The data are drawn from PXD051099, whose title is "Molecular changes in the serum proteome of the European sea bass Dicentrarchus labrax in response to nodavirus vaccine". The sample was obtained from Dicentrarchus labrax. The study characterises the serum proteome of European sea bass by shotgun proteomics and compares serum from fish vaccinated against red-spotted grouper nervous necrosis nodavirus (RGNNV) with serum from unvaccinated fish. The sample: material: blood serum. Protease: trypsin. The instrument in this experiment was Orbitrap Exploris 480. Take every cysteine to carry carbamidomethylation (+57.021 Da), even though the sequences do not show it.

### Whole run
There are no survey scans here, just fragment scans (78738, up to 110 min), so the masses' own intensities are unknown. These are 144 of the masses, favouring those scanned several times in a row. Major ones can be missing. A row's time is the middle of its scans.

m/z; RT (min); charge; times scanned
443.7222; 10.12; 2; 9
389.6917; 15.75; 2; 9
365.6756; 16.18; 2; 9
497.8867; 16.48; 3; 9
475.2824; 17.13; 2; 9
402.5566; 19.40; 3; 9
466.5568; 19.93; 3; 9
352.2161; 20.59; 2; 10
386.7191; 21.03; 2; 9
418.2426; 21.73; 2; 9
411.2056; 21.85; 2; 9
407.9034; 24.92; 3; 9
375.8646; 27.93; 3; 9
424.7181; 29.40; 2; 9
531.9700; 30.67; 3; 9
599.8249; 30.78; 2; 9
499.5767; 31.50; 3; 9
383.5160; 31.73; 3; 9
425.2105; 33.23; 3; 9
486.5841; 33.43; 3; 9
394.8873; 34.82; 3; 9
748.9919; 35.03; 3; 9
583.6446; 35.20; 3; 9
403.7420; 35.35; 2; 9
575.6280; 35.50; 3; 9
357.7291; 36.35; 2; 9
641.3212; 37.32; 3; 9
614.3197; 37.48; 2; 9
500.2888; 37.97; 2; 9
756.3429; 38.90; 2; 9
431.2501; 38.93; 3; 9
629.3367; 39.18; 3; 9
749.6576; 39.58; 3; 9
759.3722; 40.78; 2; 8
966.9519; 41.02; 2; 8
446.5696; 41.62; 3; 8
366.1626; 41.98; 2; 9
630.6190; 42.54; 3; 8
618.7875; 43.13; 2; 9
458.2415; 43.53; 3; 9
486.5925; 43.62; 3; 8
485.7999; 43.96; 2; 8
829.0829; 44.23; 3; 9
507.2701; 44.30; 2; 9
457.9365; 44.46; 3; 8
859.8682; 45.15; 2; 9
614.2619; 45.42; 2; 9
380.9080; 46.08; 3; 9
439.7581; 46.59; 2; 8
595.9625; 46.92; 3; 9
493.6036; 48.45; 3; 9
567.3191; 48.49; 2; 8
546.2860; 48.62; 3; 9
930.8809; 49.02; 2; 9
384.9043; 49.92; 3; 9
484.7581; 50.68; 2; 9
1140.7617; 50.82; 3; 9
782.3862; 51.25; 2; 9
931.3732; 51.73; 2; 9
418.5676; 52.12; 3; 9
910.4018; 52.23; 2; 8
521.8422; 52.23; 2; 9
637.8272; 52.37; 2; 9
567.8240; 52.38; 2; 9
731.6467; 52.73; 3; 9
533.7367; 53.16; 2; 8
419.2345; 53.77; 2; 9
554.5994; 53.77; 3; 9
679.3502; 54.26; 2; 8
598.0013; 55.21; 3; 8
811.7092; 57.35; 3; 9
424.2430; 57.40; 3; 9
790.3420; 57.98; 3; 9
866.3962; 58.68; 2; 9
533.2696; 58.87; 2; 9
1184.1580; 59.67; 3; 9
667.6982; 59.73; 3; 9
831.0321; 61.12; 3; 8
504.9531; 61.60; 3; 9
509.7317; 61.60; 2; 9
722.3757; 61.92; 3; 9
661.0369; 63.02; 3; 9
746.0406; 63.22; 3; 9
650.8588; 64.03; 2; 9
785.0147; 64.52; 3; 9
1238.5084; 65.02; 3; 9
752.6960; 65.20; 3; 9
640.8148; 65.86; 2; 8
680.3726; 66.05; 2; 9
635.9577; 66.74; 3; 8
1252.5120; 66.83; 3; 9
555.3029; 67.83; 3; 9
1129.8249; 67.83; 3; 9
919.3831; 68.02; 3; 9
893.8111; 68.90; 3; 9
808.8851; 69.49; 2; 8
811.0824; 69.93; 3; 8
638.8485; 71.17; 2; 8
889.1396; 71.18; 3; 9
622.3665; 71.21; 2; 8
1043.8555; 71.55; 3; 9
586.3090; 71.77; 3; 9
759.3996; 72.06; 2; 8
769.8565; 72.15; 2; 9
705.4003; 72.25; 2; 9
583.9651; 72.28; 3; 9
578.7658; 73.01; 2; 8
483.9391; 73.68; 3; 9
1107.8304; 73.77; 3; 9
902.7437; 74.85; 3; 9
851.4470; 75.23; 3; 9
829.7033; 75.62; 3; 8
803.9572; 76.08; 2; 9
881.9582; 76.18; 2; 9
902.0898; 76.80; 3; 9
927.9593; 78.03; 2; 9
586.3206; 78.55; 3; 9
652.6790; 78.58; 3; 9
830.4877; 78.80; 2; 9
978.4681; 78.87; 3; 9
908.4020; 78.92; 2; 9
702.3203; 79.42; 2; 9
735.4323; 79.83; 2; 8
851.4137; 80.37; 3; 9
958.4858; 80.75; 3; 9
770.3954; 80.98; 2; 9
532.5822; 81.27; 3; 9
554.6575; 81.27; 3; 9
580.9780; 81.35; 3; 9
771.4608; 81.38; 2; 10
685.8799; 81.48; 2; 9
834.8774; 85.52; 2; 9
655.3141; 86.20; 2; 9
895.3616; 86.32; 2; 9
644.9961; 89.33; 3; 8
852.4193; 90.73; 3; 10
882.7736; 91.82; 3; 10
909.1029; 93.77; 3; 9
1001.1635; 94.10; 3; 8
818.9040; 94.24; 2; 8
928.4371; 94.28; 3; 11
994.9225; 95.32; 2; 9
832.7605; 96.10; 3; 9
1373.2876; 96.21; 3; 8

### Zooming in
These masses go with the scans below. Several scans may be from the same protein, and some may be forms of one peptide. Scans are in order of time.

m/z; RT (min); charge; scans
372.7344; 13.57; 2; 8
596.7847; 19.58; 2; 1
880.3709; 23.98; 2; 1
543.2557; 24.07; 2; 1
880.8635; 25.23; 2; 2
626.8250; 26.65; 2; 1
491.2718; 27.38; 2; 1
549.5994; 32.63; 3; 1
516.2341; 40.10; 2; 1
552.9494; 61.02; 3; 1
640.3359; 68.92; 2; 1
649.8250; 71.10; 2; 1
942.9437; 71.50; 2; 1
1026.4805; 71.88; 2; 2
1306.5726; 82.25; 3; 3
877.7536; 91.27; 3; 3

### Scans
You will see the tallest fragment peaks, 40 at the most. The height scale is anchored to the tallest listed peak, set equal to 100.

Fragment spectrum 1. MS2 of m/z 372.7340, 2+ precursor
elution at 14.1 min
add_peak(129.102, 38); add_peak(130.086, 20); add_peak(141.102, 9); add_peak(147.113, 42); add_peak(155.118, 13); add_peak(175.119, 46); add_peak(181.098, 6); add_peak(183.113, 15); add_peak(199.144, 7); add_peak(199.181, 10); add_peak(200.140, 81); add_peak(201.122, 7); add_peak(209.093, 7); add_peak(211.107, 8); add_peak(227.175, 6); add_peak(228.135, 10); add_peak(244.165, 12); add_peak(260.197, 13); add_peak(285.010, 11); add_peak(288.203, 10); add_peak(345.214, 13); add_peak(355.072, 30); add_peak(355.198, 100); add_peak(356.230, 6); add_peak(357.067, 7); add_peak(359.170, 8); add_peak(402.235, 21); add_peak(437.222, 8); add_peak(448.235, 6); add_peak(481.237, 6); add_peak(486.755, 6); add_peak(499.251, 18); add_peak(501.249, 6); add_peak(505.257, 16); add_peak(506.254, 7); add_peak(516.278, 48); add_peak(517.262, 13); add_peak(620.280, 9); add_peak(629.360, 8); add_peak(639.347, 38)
Candidate: KAGLDLK
ID confidence: toss-up, 50%
Could also be: something unlisted [toss-up, 50%]
Source protein: Uncharacterized protein (lratb.1, A0A8P4G4U9), if the peptide is right
Peak annotations:
129.10 → y1-18
130.09 → y1-17
147.11 → y1
183.11 → b2-17
200.14 → b2
260.20 → y2
Probable second peptide in the scan: NINGPTK/2 at m/z 372.21, with b2 228.14, y3 345.21, y4 402.24, y5 516.28, y6 629.36

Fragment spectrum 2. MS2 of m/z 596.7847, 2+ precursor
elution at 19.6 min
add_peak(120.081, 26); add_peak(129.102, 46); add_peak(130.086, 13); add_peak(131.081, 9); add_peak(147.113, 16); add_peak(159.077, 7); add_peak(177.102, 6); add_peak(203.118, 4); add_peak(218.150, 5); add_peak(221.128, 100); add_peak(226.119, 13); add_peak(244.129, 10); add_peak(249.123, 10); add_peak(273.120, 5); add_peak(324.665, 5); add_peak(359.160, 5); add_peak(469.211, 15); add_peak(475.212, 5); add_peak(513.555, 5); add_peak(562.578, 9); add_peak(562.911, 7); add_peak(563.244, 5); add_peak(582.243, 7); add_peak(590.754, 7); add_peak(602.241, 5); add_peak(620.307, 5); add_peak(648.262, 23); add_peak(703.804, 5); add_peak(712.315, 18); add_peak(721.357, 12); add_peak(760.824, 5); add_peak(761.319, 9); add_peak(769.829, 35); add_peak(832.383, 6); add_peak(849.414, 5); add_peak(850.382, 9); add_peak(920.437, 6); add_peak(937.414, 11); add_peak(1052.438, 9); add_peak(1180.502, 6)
Candidate: SANAQTAECLK
ID confidence: near certain, 99%
Source protein: Uncharacterized protein (LOC127358080, A0A8C4EN34)
Peak annotations:
129.10 → y1-18
130.09 → y1-17
131.08 → a2
147.11 → y1
159.08 → b2
273.12 → b3
620.31 → y5
721.36 → y6
832.38 → y7-17
849.41 → y7

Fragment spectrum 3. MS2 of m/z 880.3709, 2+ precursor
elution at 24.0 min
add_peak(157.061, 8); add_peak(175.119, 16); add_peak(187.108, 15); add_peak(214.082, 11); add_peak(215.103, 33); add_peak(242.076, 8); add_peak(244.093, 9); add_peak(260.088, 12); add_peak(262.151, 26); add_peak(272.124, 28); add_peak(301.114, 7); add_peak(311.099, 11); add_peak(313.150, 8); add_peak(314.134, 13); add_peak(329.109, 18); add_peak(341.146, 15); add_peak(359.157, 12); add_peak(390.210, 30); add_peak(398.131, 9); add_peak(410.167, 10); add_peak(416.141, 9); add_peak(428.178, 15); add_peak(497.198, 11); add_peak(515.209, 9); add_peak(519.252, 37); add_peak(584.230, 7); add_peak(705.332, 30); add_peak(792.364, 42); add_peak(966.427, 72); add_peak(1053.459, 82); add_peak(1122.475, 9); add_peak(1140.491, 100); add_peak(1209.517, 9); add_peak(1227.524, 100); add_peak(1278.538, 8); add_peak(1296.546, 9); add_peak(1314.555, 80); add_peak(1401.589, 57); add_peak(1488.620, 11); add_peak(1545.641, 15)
Candidate: VDGSSSSSSSSSWEQSR
ID confidence: near certain, 99%
Source protein: Ig-like domain-containing protein (A0A8P4GNZ3)
Peak annotations:
175.12 → y1
187.11 → a2
215.10 → b2
242.08 → DGS-18 internal
260.09 → DGS internal
262.15 → y2
272.12 → b3
341.15 → b4-18
359.16 → b4
390.21 → y3
428.18 → b5-18
515.21 → b6-18
519.25 → y4
705.33 → y5
792.36 → y6
966.43 → y8
1053.46 → y9
1122.48 → y10-18
1140.49 → y10
1209.52 → y11-18
1227.52 → y11
1296.55 → y12-18
1314.56 → y12
1401.59 → y13
1488.62 → y14
1545.64 → y15

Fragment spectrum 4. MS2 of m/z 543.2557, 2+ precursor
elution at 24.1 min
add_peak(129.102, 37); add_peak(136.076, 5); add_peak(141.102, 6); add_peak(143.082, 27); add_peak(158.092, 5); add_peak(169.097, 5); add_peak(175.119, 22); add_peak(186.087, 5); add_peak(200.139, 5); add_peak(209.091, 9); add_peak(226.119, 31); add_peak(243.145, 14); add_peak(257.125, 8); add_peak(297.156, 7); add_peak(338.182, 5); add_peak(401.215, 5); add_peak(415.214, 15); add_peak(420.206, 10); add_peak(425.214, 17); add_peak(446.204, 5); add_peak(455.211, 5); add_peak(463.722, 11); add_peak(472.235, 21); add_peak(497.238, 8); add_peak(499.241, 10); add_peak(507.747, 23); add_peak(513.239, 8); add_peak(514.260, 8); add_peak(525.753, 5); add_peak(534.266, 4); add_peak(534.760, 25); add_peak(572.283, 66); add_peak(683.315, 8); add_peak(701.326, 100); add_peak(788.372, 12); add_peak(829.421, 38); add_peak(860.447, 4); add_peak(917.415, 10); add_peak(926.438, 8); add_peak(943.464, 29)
Candidate: APEGCGLPER
ID confidence: very likely, 85%
Could also be: something unlisted [long shot, 15%]
Source protein: Uncharacterized protein (LOC127358080, A0A8C4EN34)
Peak annotations:
141.10 → a2
158.09 → y1-17
169.10 → b2
175.12 → y1
401.22 → y3
788.37 → y7
917.42 → y8

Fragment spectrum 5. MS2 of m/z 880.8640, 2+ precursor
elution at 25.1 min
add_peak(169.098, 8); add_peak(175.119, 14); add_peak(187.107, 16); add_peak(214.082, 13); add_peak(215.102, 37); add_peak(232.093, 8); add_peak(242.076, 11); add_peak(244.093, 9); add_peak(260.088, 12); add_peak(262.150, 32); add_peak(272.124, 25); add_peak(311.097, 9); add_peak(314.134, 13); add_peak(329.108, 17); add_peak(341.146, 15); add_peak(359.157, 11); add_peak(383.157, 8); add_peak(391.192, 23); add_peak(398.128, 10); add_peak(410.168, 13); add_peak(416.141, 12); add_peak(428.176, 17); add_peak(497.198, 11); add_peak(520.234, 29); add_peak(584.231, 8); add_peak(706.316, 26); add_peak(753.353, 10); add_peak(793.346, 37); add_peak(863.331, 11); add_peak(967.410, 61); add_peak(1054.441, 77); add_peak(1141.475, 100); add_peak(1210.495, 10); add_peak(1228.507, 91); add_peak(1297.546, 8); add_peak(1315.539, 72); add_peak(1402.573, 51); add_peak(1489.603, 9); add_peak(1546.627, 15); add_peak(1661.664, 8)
Compared with scan 3, this peptide measures about 0.99 Da heavier. Shared peaks include scan 3's b2, b3, b4, y1 and y2. Shifted by that mass: that scan's y3 to 391.19, y4 to 520.23, y5 to 706.32, y6 to 793.35, y8 to 967.41.
Candidate: VDGSSSSSSSSSWEQ(deam)SR
ID confidence: near certain, 99%
Source protein: Ig-like domain-containing protein (A0A8P4GNZ3)
Peak annotations:
175.12 → y1
187.11 → a2
214.08 → GSS-18 internal
215.10 → b2
232.09 → GSS internal
242.08 → DGS-18 internal
260.09 → DGS internal
262.15 → y2
272.12 → b3
341.15 → b4-18
359.16 → b4
391.19 → y3
428.18 → b5-18
520.23 → y4
706.32 → y5
793.35 → y6
863.33 → b10-18
967.41 → y8
1054.44 → y9
1141.48 → y10
1210.50 → y11-18
1228.51 → y11
1315.54 → y12
1402.57 → y13
1489.60 → y14
1546.63 → y15
1661.66 → y16

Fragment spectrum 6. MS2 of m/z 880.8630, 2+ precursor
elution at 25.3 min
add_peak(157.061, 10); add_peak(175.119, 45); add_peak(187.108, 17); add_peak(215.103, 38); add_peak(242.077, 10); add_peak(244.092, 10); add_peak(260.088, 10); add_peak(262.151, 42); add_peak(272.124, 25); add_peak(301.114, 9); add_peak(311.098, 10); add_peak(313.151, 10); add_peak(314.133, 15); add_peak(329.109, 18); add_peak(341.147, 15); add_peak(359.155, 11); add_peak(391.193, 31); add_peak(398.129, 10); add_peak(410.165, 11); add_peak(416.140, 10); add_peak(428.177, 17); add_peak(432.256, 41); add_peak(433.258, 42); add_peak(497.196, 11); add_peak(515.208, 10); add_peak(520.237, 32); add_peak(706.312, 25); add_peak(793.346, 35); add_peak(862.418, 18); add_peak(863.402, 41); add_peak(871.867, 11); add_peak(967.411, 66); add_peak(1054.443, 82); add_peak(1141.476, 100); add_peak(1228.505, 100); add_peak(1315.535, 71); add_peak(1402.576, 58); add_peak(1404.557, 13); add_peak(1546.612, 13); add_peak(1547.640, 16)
The same precursor as scan 5 and at about the same time. Recurring here: scan 5's y6, y8, y9, y10, y11, y12, y13 and y15.
Candidate: VDGSSSSSSSSSWEQ(deam)SR
ID confidence: near certain, 99%
Source protein: Ig-like domain-containing protein (A0A8P4GNZ3)
Peak annotations:
175.12 → y1
187.11 → a2
215.10 → b2
242.08 → DGS-18 internal
260.09 → DGS internal
262.15 → y2
272.12 → b3
341.15 → b4-18
359.16 → b4
391.19 → y3
428.18 → b5-18
515.21 → b6-18
520.24 → y4
706.31 → y5
793.35 → y6
967.41 → y8
1054.44 → y9
1141.48 → y10
1228.51 → y11
1315.54 → y12
1402.58 → y13
1546.61 → y15

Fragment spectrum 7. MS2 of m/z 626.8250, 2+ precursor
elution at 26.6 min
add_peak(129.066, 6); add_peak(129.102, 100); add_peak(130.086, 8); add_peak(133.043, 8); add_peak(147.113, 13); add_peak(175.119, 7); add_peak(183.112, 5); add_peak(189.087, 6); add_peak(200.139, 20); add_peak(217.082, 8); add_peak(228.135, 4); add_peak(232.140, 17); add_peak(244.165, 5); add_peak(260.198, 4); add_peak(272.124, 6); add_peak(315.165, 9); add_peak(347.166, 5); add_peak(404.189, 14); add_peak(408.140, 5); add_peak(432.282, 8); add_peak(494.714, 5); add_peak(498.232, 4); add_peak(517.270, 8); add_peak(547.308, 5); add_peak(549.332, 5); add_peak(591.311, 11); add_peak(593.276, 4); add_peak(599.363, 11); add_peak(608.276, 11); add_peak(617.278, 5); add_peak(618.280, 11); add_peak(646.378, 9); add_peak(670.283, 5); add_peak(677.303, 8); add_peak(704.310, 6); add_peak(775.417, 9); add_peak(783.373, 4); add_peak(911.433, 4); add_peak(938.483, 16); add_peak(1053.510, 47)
Candidate: AKDYEVDATIK
ID confidence: near certain, 99%
Source protein: Collagen, type I, alpha 2 (A0A8C4H4U5)
Peak annotations:
129.10 → y1-18
130.09 → y1-17
147.11 → y1
183.11 → b2-17
200.14 → b2
260.20 → y2
315.17 → b3
408.14 → DYE internal
432.28 → y4
547.31 → y5
591.31 → y10(2+)
646.38 → y6
775.42 → y7
938.48 → y8
1053.51 → y9

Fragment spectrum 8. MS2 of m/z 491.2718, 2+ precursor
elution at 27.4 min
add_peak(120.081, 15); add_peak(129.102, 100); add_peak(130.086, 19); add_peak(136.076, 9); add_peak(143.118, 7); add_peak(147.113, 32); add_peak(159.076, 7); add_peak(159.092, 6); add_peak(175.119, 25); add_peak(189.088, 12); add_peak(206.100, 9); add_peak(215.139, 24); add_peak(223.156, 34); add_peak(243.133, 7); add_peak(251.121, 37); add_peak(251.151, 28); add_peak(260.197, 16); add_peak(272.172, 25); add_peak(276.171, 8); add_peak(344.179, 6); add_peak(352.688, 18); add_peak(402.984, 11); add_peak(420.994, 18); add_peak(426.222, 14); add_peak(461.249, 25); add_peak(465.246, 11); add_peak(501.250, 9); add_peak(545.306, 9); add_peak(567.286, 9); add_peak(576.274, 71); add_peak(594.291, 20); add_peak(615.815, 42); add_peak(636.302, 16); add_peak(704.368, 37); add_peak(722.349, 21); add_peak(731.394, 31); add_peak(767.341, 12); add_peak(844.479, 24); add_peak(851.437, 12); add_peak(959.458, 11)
Candidate: HLDVEQLK
ID confidence: near certain, 99%
Source protein: Uncharacterized protein (LOC127358080, A0A8C4EN34)
Peak annotations:
129.10 → y1-18
130.09 → y1-17
147.11 → y1
223.16 → a2
251.15 → b2
260.20 → y2
465.25 → b4
576.27 → b5-18
594.29 → b5
722.35 → b6
731.39 → y6
844.48 → y7

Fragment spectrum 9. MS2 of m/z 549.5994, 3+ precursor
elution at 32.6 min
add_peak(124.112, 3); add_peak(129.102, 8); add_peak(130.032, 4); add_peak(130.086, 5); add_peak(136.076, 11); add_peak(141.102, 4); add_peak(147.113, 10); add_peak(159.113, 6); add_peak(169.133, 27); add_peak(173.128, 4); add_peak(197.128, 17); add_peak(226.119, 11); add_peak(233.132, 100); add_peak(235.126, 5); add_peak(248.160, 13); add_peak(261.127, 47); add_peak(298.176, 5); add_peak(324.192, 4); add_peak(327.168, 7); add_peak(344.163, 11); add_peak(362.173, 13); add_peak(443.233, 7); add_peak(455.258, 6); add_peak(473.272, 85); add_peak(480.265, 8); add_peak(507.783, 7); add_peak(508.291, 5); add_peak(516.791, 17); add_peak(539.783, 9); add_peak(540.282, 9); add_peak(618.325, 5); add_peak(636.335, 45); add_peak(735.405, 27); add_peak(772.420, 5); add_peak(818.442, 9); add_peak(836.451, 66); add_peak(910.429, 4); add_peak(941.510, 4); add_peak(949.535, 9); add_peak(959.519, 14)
Candidate: ETCIYAHPESIAQK
ID confidence: toss-up, 60%
Could also be: something unlisted [toss-up, 40%]
Source protein: Collagen, type I, alpha 2 (A0A8C4H4U5), if the peptide is right
Peak annotations:
129.10 → y1-18
130.09 → y1-17
136.08 → imm. Y
147.11 → y1
772.42 → y7
Probable second peptide in the scan: M(ox)LTVYPQTK/2 at m/z 548.79, with y2 248.16, b2 261.13, b3 362.17, y4 473.27, y5 636.34, y6 735.41, y7 836.45, y8 949.54

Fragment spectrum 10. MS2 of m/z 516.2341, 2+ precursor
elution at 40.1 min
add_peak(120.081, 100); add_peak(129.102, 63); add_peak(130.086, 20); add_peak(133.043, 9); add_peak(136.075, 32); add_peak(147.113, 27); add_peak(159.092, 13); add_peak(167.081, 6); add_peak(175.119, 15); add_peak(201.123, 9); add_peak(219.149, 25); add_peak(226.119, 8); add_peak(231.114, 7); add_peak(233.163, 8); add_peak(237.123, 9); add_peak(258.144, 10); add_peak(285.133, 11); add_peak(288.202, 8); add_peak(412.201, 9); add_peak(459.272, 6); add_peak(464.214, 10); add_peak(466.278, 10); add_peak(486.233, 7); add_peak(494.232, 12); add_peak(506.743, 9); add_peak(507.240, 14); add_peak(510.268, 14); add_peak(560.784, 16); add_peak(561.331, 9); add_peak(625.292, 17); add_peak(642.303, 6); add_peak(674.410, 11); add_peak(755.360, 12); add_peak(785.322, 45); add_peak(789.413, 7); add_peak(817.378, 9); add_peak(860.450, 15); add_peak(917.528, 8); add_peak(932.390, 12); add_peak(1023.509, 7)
Candidate: VFCDFSTR
ID confidence: near certain, 99%
Source protein: Collagen, type I, alpha 2 (A0A8C4H4U5)
Peak annotations:
120.08 → imm. F
133.04 → imm. C(cam)
175.12 → y1
219.15 → a2
510.27 → y4
625.29 → y5
785.32 → y6
932.39 → y7

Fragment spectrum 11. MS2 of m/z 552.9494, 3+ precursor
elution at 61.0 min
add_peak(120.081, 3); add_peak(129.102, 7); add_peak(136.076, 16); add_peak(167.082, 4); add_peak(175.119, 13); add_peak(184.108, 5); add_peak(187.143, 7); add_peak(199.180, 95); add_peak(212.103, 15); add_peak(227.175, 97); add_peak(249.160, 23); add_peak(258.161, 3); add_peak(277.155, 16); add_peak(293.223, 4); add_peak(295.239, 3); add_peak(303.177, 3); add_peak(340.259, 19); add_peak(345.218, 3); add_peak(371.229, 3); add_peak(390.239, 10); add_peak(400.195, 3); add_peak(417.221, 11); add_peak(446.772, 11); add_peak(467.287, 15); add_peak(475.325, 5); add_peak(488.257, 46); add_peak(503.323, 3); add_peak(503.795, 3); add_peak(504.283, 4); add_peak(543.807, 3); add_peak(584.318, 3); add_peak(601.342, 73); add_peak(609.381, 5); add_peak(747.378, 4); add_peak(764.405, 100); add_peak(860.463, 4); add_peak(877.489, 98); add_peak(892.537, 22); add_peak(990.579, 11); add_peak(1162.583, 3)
Candidate: unidentified

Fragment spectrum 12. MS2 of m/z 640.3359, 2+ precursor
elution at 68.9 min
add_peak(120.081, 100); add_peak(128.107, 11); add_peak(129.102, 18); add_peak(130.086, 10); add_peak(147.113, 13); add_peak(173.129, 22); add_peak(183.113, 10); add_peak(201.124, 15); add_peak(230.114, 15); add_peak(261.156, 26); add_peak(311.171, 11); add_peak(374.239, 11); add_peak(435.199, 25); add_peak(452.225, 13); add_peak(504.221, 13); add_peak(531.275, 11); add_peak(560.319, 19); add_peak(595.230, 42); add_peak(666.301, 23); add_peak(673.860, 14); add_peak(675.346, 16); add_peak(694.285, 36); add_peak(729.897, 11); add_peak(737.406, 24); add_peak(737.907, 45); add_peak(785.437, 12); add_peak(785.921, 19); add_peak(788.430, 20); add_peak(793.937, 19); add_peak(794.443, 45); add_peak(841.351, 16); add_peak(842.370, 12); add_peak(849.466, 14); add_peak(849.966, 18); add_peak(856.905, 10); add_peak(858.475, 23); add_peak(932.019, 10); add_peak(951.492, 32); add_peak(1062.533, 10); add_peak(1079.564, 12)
Candidate: VTQYLDWINK
ID confidence: near certain, 99%
Source protein: Vitamin K-dependent protein C (A0A8C4GQZ9)
Peak annotations:
129.10 → y1-18
130.09 → y1-17
147.11 → y1
173.13 → a2
183.11 → b2-18
201.12 → b2
261.16 → y2
311.17 → b3-18
374.24 → y3
531.28 → y8-18(2+)
560.32 → y4
675.35 → y5
788.43 → y6
951.49 → y7
1062.53 → y8-17

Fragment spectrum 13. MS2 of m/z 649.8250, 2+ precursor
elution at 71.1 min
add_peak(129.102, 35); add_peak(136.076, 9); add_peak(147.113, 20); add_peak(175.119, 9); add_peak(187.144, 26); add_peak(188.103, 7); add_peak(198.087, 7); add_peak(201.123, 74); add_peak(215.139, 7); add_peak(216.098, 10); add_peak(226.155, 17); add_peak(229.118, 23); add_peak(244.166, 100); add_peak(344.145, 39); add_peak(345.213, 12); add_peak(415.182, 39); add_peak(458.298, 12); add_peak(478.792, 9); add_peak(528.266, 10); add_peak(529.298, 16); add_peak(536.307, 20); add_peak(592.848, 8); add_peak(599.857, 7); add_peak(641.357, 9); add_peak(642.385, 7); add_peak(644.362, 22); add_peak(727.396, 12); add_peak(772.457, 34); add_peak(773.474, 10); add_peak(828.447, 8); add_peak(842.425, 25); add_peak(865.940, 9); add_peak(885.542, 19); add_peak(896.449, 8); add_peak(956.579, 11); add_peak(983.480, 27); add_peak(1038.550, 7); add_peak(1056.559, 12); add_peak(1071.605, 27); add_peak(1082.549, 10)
Candidate: NTVSGMCLIFR at M+1
ID confidence: very likely, 85%
Could also be: something unlisted [long shot, 15%]
Source protein: Uncharacterized protein (LOC127358080, A0A8C4EN34)
Peak annotations:
175.12 → y1
188.10 → a2
198.09 → b2-18
216.10 → b2
896.45 → y7
983.48 → y8
1082.55 → y9

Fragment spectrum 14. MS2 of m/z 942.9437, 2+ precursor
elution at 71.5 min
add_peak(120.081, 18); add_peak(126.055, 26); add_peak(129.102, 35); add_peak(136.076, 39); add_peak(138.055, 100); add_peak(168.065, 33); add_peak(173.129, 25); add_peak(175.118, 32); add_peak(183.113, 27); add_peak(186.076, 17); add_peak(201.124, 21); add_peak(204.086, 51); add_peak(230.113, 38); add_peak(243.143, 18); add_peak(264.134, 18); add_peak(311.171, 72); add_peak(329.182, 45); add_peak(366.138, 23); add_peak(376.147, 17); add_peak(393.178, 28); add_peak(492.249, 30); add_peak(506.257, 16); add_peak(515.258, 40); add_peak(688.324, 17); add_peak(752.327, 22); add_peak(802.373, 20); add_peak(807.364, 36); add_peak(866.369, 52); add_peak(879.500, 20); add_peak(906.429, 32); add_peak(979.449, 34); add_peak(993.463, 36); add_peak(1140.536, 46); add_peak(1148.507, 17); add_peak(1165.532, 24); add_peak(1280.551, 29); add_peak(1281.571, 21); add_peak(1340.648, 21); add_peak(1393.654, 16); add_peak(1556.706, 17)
Against scan 12, this peptide measures about 605.22 Da heavier. The peaks in common include scan 12's b2. Moved by the same mass: that scan's y1 to 752.33 (y6 here), y2 to 866.37 (y7 here), y3 to 979.45 (y8 here), y4 to 1165.53 (y9 here), y5 to 1280.55 (y10 here).
Candidate: VTQYLDWINKTM(ox)QDN
ID confidence: near certain, 99%
Source protein: Vitamin K-dependent protein C (A0A8C4GQZ9)
Peak annotations:
136.08 → imm. Y
173.13 → a2
183.11 → b2-18
201.12 → b2
230.11 → TQ internal
243.14 → NK internal
311.17 → b3-18
329.18 → b3
376.15 → y3
393.18 → TQY internal
492.25 → b4
688.32 → y11-18(2+)
752.33 → y6
802.37 → y7-64
866.37 → y7
906.43 → b7
979.45 → y8
1148.51 → y9-17
1165.53 → y9
1280.55 → y10
1393.65 → y11
1556.71 → y12
Probable second peptide in the scan: VTGASESLFSVYEPQDR/2 at m/z 942.95, with y1 175.12, y4 515.26, y6 807.36, y8 993.46, y9 1140.54, y11 1340.65

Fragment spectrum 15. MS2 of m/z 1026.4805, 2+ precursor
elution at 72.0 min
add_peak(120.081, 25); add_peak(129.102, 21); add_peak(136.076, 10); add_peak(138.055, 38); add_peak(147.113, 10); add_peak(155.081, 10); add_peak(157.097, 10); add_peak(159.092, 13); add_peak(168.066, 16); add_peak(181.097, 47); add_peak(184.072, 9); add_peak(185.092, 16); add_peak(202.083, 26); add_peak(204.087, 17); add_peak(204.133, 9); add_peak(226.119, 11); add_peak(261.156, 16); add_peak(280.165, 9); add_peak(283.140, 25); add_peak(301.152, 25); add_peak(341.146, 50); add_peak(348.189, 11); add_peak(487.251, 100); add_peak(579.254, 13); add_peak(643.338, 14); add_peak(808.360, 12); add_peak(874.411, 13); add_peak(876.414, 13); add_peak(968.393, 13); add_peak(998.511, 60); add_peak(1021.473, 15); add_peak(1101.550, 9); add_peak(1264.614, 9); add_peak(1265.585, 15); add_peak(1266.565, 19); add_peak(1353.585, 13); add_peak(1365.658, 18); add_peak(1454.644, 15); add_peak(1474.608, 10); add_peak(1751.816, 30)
Candidate: NSVPSLTSNMFCAGVPEGGK
ID confidence: near certain, 99%
Source protein: Vitamin K-dependent protein C (A0A8C4GQZ9)
Peak annotations:
120.08 → imm. F
129.10 → y1-18
147.11 → y1
157.10 → GV internal
184.07 → b2-18
185.09 → PS internal
202.08 → b2
204.13 → y2
261.16 → y3
283.14 → b3-18
301.15 → b3
341.15 → PEGG internal
487.25 → y5
643.34 → y7
874.41 → y9
876.41 → y17(2+)
1021.47 → y10
1266.57 → y12
1353.59 → y13
1454.64 → y14
1751.82 → y17

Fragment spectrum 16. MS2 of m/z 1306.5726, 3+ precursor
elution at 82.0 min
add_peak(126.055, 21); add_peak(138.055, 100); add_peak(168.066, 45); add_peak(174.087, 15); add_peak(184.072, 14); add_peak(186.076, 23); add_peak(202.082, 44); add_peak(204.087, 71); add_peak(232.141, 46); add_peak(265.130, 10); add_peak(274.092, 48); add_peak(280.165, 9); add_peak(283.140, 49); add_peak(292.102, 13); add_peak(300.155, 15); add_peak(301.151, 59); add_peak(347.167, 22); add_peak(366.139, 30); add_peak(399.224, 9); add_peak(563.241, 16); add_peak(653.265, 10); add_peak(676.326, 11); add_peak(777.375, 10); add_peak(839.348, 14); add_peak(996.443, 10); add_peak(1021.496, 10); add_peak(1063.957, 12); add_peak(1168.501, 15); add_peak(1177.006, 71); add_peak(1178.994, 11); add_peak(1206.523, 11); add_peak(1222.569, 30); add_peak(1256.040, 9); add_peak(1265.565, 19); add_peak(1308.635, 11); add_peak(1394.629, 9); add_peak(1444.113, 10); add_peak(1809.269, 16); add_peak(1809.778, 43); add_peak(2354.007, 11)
Compared with scan 15, this peptide measures about 1865.75 Da heavier. Recurring here: scan 15's b2 and b3. Moved by the same mass, divided by the ion's charge: that scan's y17(2+) to 1809.27 (y35(2+) here).
Candidate: NSVPSLTSNMFCAGVPEGGKDSCQGDSGGPFTLTDDGR
ID confidence: very likely, 90%
Source protein: Vitamin K-dependent protein C (A0A8C4GQZ9)
Peak annotations:
174.09 → y3(2+)
184.07 → b2-18
202.08 → b2
232.14 → y2
283.14 → b3-18
301.15 → b3
347.17 → y3
399.22 → PSLT internal
563.24 → y5
676.33 → y6
777.38 → y7
1021.50 → y9
1063.96 → y21(2+)
1168.50 → y23-17(2+)
1177.01 → y23(2+)
1206.52 → y35(3+)
1222.57 → y12
1394.63 → y14
1444.11 → y28(2+)
1809.27 → y35(2+)
1809.78 → y35(2+)+i

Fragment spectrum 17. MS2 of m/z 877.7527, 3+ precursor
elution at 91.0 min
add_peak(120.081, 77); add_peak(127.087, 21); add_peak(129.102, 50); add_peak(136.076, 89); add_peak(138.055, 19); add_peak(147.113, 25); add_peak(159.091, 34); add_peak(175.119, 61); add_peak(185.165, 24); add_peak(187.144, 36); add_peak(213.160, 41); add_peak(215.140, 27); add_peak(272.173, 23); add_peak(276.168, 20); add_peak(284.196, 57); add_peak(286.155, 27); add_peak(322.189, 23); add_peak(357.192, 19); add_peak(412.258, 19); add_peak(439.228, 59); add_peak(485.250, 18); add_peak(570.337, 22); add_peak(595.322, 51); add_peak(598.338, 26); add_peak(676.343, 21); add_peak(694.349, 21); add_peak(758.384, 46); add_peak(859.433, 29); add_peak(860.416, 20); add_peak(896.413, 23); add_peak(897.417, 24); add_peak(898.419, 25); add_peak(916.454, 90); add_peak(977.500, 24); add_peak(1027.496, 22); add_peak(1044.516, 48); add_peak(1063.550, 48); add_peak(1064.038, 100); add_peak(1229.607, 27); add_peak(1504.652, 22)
Candidate: VWAAGIVSWGVDCGQQGTYGVYTR at M+1
ID confidence: near certain, 99%
Source protein: Vitamin K-dependent protein C (A0A8C4GQZ9)
Peak annotations:
136.08 → imm. Y
159.09 → imm. W
175.12 → y1
185.17 → IV-28 internal
213.16 → IV internal
276.17 → y2
286.16 → b2
357.19 → b3
439.23 → y3
485.25 → b5
570.34 → a6
595.32 → y5
598.34 → b6
758.38 → y6
859.43 → y7
916.45 → y8
1027.50 → y9-17
1044.52 → y9
1229.61 → y11
1504.65 → y13

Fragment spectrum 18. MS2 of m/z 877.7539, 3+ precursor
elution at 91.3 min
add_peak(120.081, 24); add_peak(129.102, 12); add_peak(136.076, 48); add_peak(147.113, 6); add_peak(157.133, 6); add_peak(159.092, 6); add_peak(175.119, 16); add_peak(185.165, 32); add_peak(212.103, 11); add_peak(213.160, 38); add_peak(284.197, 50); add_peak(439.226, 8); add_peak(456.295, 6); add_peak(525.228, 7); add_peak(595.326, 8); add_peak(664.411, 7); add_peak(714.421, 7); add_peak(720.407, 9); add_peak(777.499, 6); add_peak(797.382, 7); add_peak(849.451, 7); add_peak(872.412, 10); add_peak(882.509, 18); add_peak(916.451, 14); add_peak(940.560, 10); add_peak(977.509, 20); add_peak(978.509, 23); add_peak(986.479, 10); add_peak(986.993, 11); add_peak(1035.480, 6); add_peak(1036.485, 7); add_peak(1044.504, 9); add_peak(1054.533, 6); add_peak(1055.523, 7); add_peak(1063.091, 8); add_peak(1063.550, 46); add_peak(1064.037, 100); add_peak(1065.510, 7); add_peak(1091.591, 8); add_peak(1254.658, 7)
Candidate: VWAAGIVSWGVDCGQQGTYGVYTR at M+1
ID confidence: toss-up, 60%
Could also be: something unlisted [toss-up, 40%]
Source protein: Vitamin K-dependent protein C (A0A8C4GQZ9), if the peptide is right
Peak annotations:
136.08 → imm. Y
159.09 → imm. W
175.12 → y1
439.23 → y3
595.33 → y5
916.45 → y8
1044.50 → y9

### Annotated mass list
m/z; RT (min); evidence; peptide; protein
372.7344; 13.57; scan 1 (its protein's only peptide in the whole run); KAGLDLK (uncertain); lratb.1, if the peptide is right (rests on one peptide)
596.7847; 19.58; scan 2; SANAQTAECLK; Uncharacterized protein (A0A8C4EN34)
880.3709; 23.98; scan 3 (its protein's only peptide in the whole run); VDGSSSSSSSSSWEQSR; Ig-like domain-containing protein (A0A8P4GNZ3) (rests on one peptide)
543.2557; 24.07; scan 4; APEGCGLPER; Uncharacterized protein (A0A8C4EN34)
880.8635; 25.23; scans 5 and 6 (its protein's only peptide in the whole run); VDGSSSSSSSSSWEQ(deam)SR; Ig-like domain-containing protein (A0A8P4GNZ3) (rests on one peptide)
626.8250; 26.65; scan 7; AKDYEVDATIK; Collagen, type I, alpha 2 (A0A8C4H4U5)
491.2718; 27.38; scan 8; HLDVEQLK; Uncharacterized protein (A0A8C4EN34)
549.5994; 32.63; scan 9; ETCIYAHPESIAQK (uncertain); Collagen, type I, alpha 2 (A0A8C4H4U5), if the peptide is right
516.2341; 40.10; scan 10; VFCDFSTR; Collagen, type I, alpha 2 (A0A8C4H4U5)
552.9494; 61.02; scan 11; unknown; -
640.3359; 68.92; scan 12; VTQYLDWINK; Vitamin K-dependent protein C (A0A8C4GQZ9)
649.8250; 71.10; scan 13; NTVSGMCLIFR at M+1; Uncharacterized protein (A0A8C4EN34)
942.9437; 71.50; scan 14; VTQYLDWINKTM(ox)QDN; Vitamin K-dependent protein C (A0A8C4GQZ9)
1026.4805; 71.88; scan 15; NSVPSLTSNMFCAGVPEGGK; Vitamin K-dependent protein C (A0A8C4GQZ9)
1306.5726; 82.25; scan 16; NSVPSLTSNMFCAGVPEGGKDSCQGDSGGPFTLTDDGR; Vitamin K-dependent protein C (A0A8C4GQZ9)
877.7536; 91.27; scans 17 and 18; VWAAGIVSWGVDCGQQGTYGVYTR at M+1; Vitamin K-dependent protein C (A0A8C4GQZ9)

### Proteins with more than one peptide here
- Scans 2, 4, 8 and 13: 4 peptides of Uncharacterized protein (LOC127358080, A0A8C4EN34). These scans cover residues 24-33, 88-98, 170-177 and 181-191 of its 221 residues.
- Scans 7 and 10: 2 peptides of Collagen, type I, alpha 2 (A0A8C4H4U5). These scans cover residues 1062-1072 and 1125-1132 of its 1298 residues. Scan 9 may belong here too.
- Scans 12, 14, 15, 16 and 17: 5 peptides of Vitamin K-dependent protein C (A0A8C4GQZ9). These scans cover residues 960-1036 of its 1036 residues. Scan 18 may belong here too.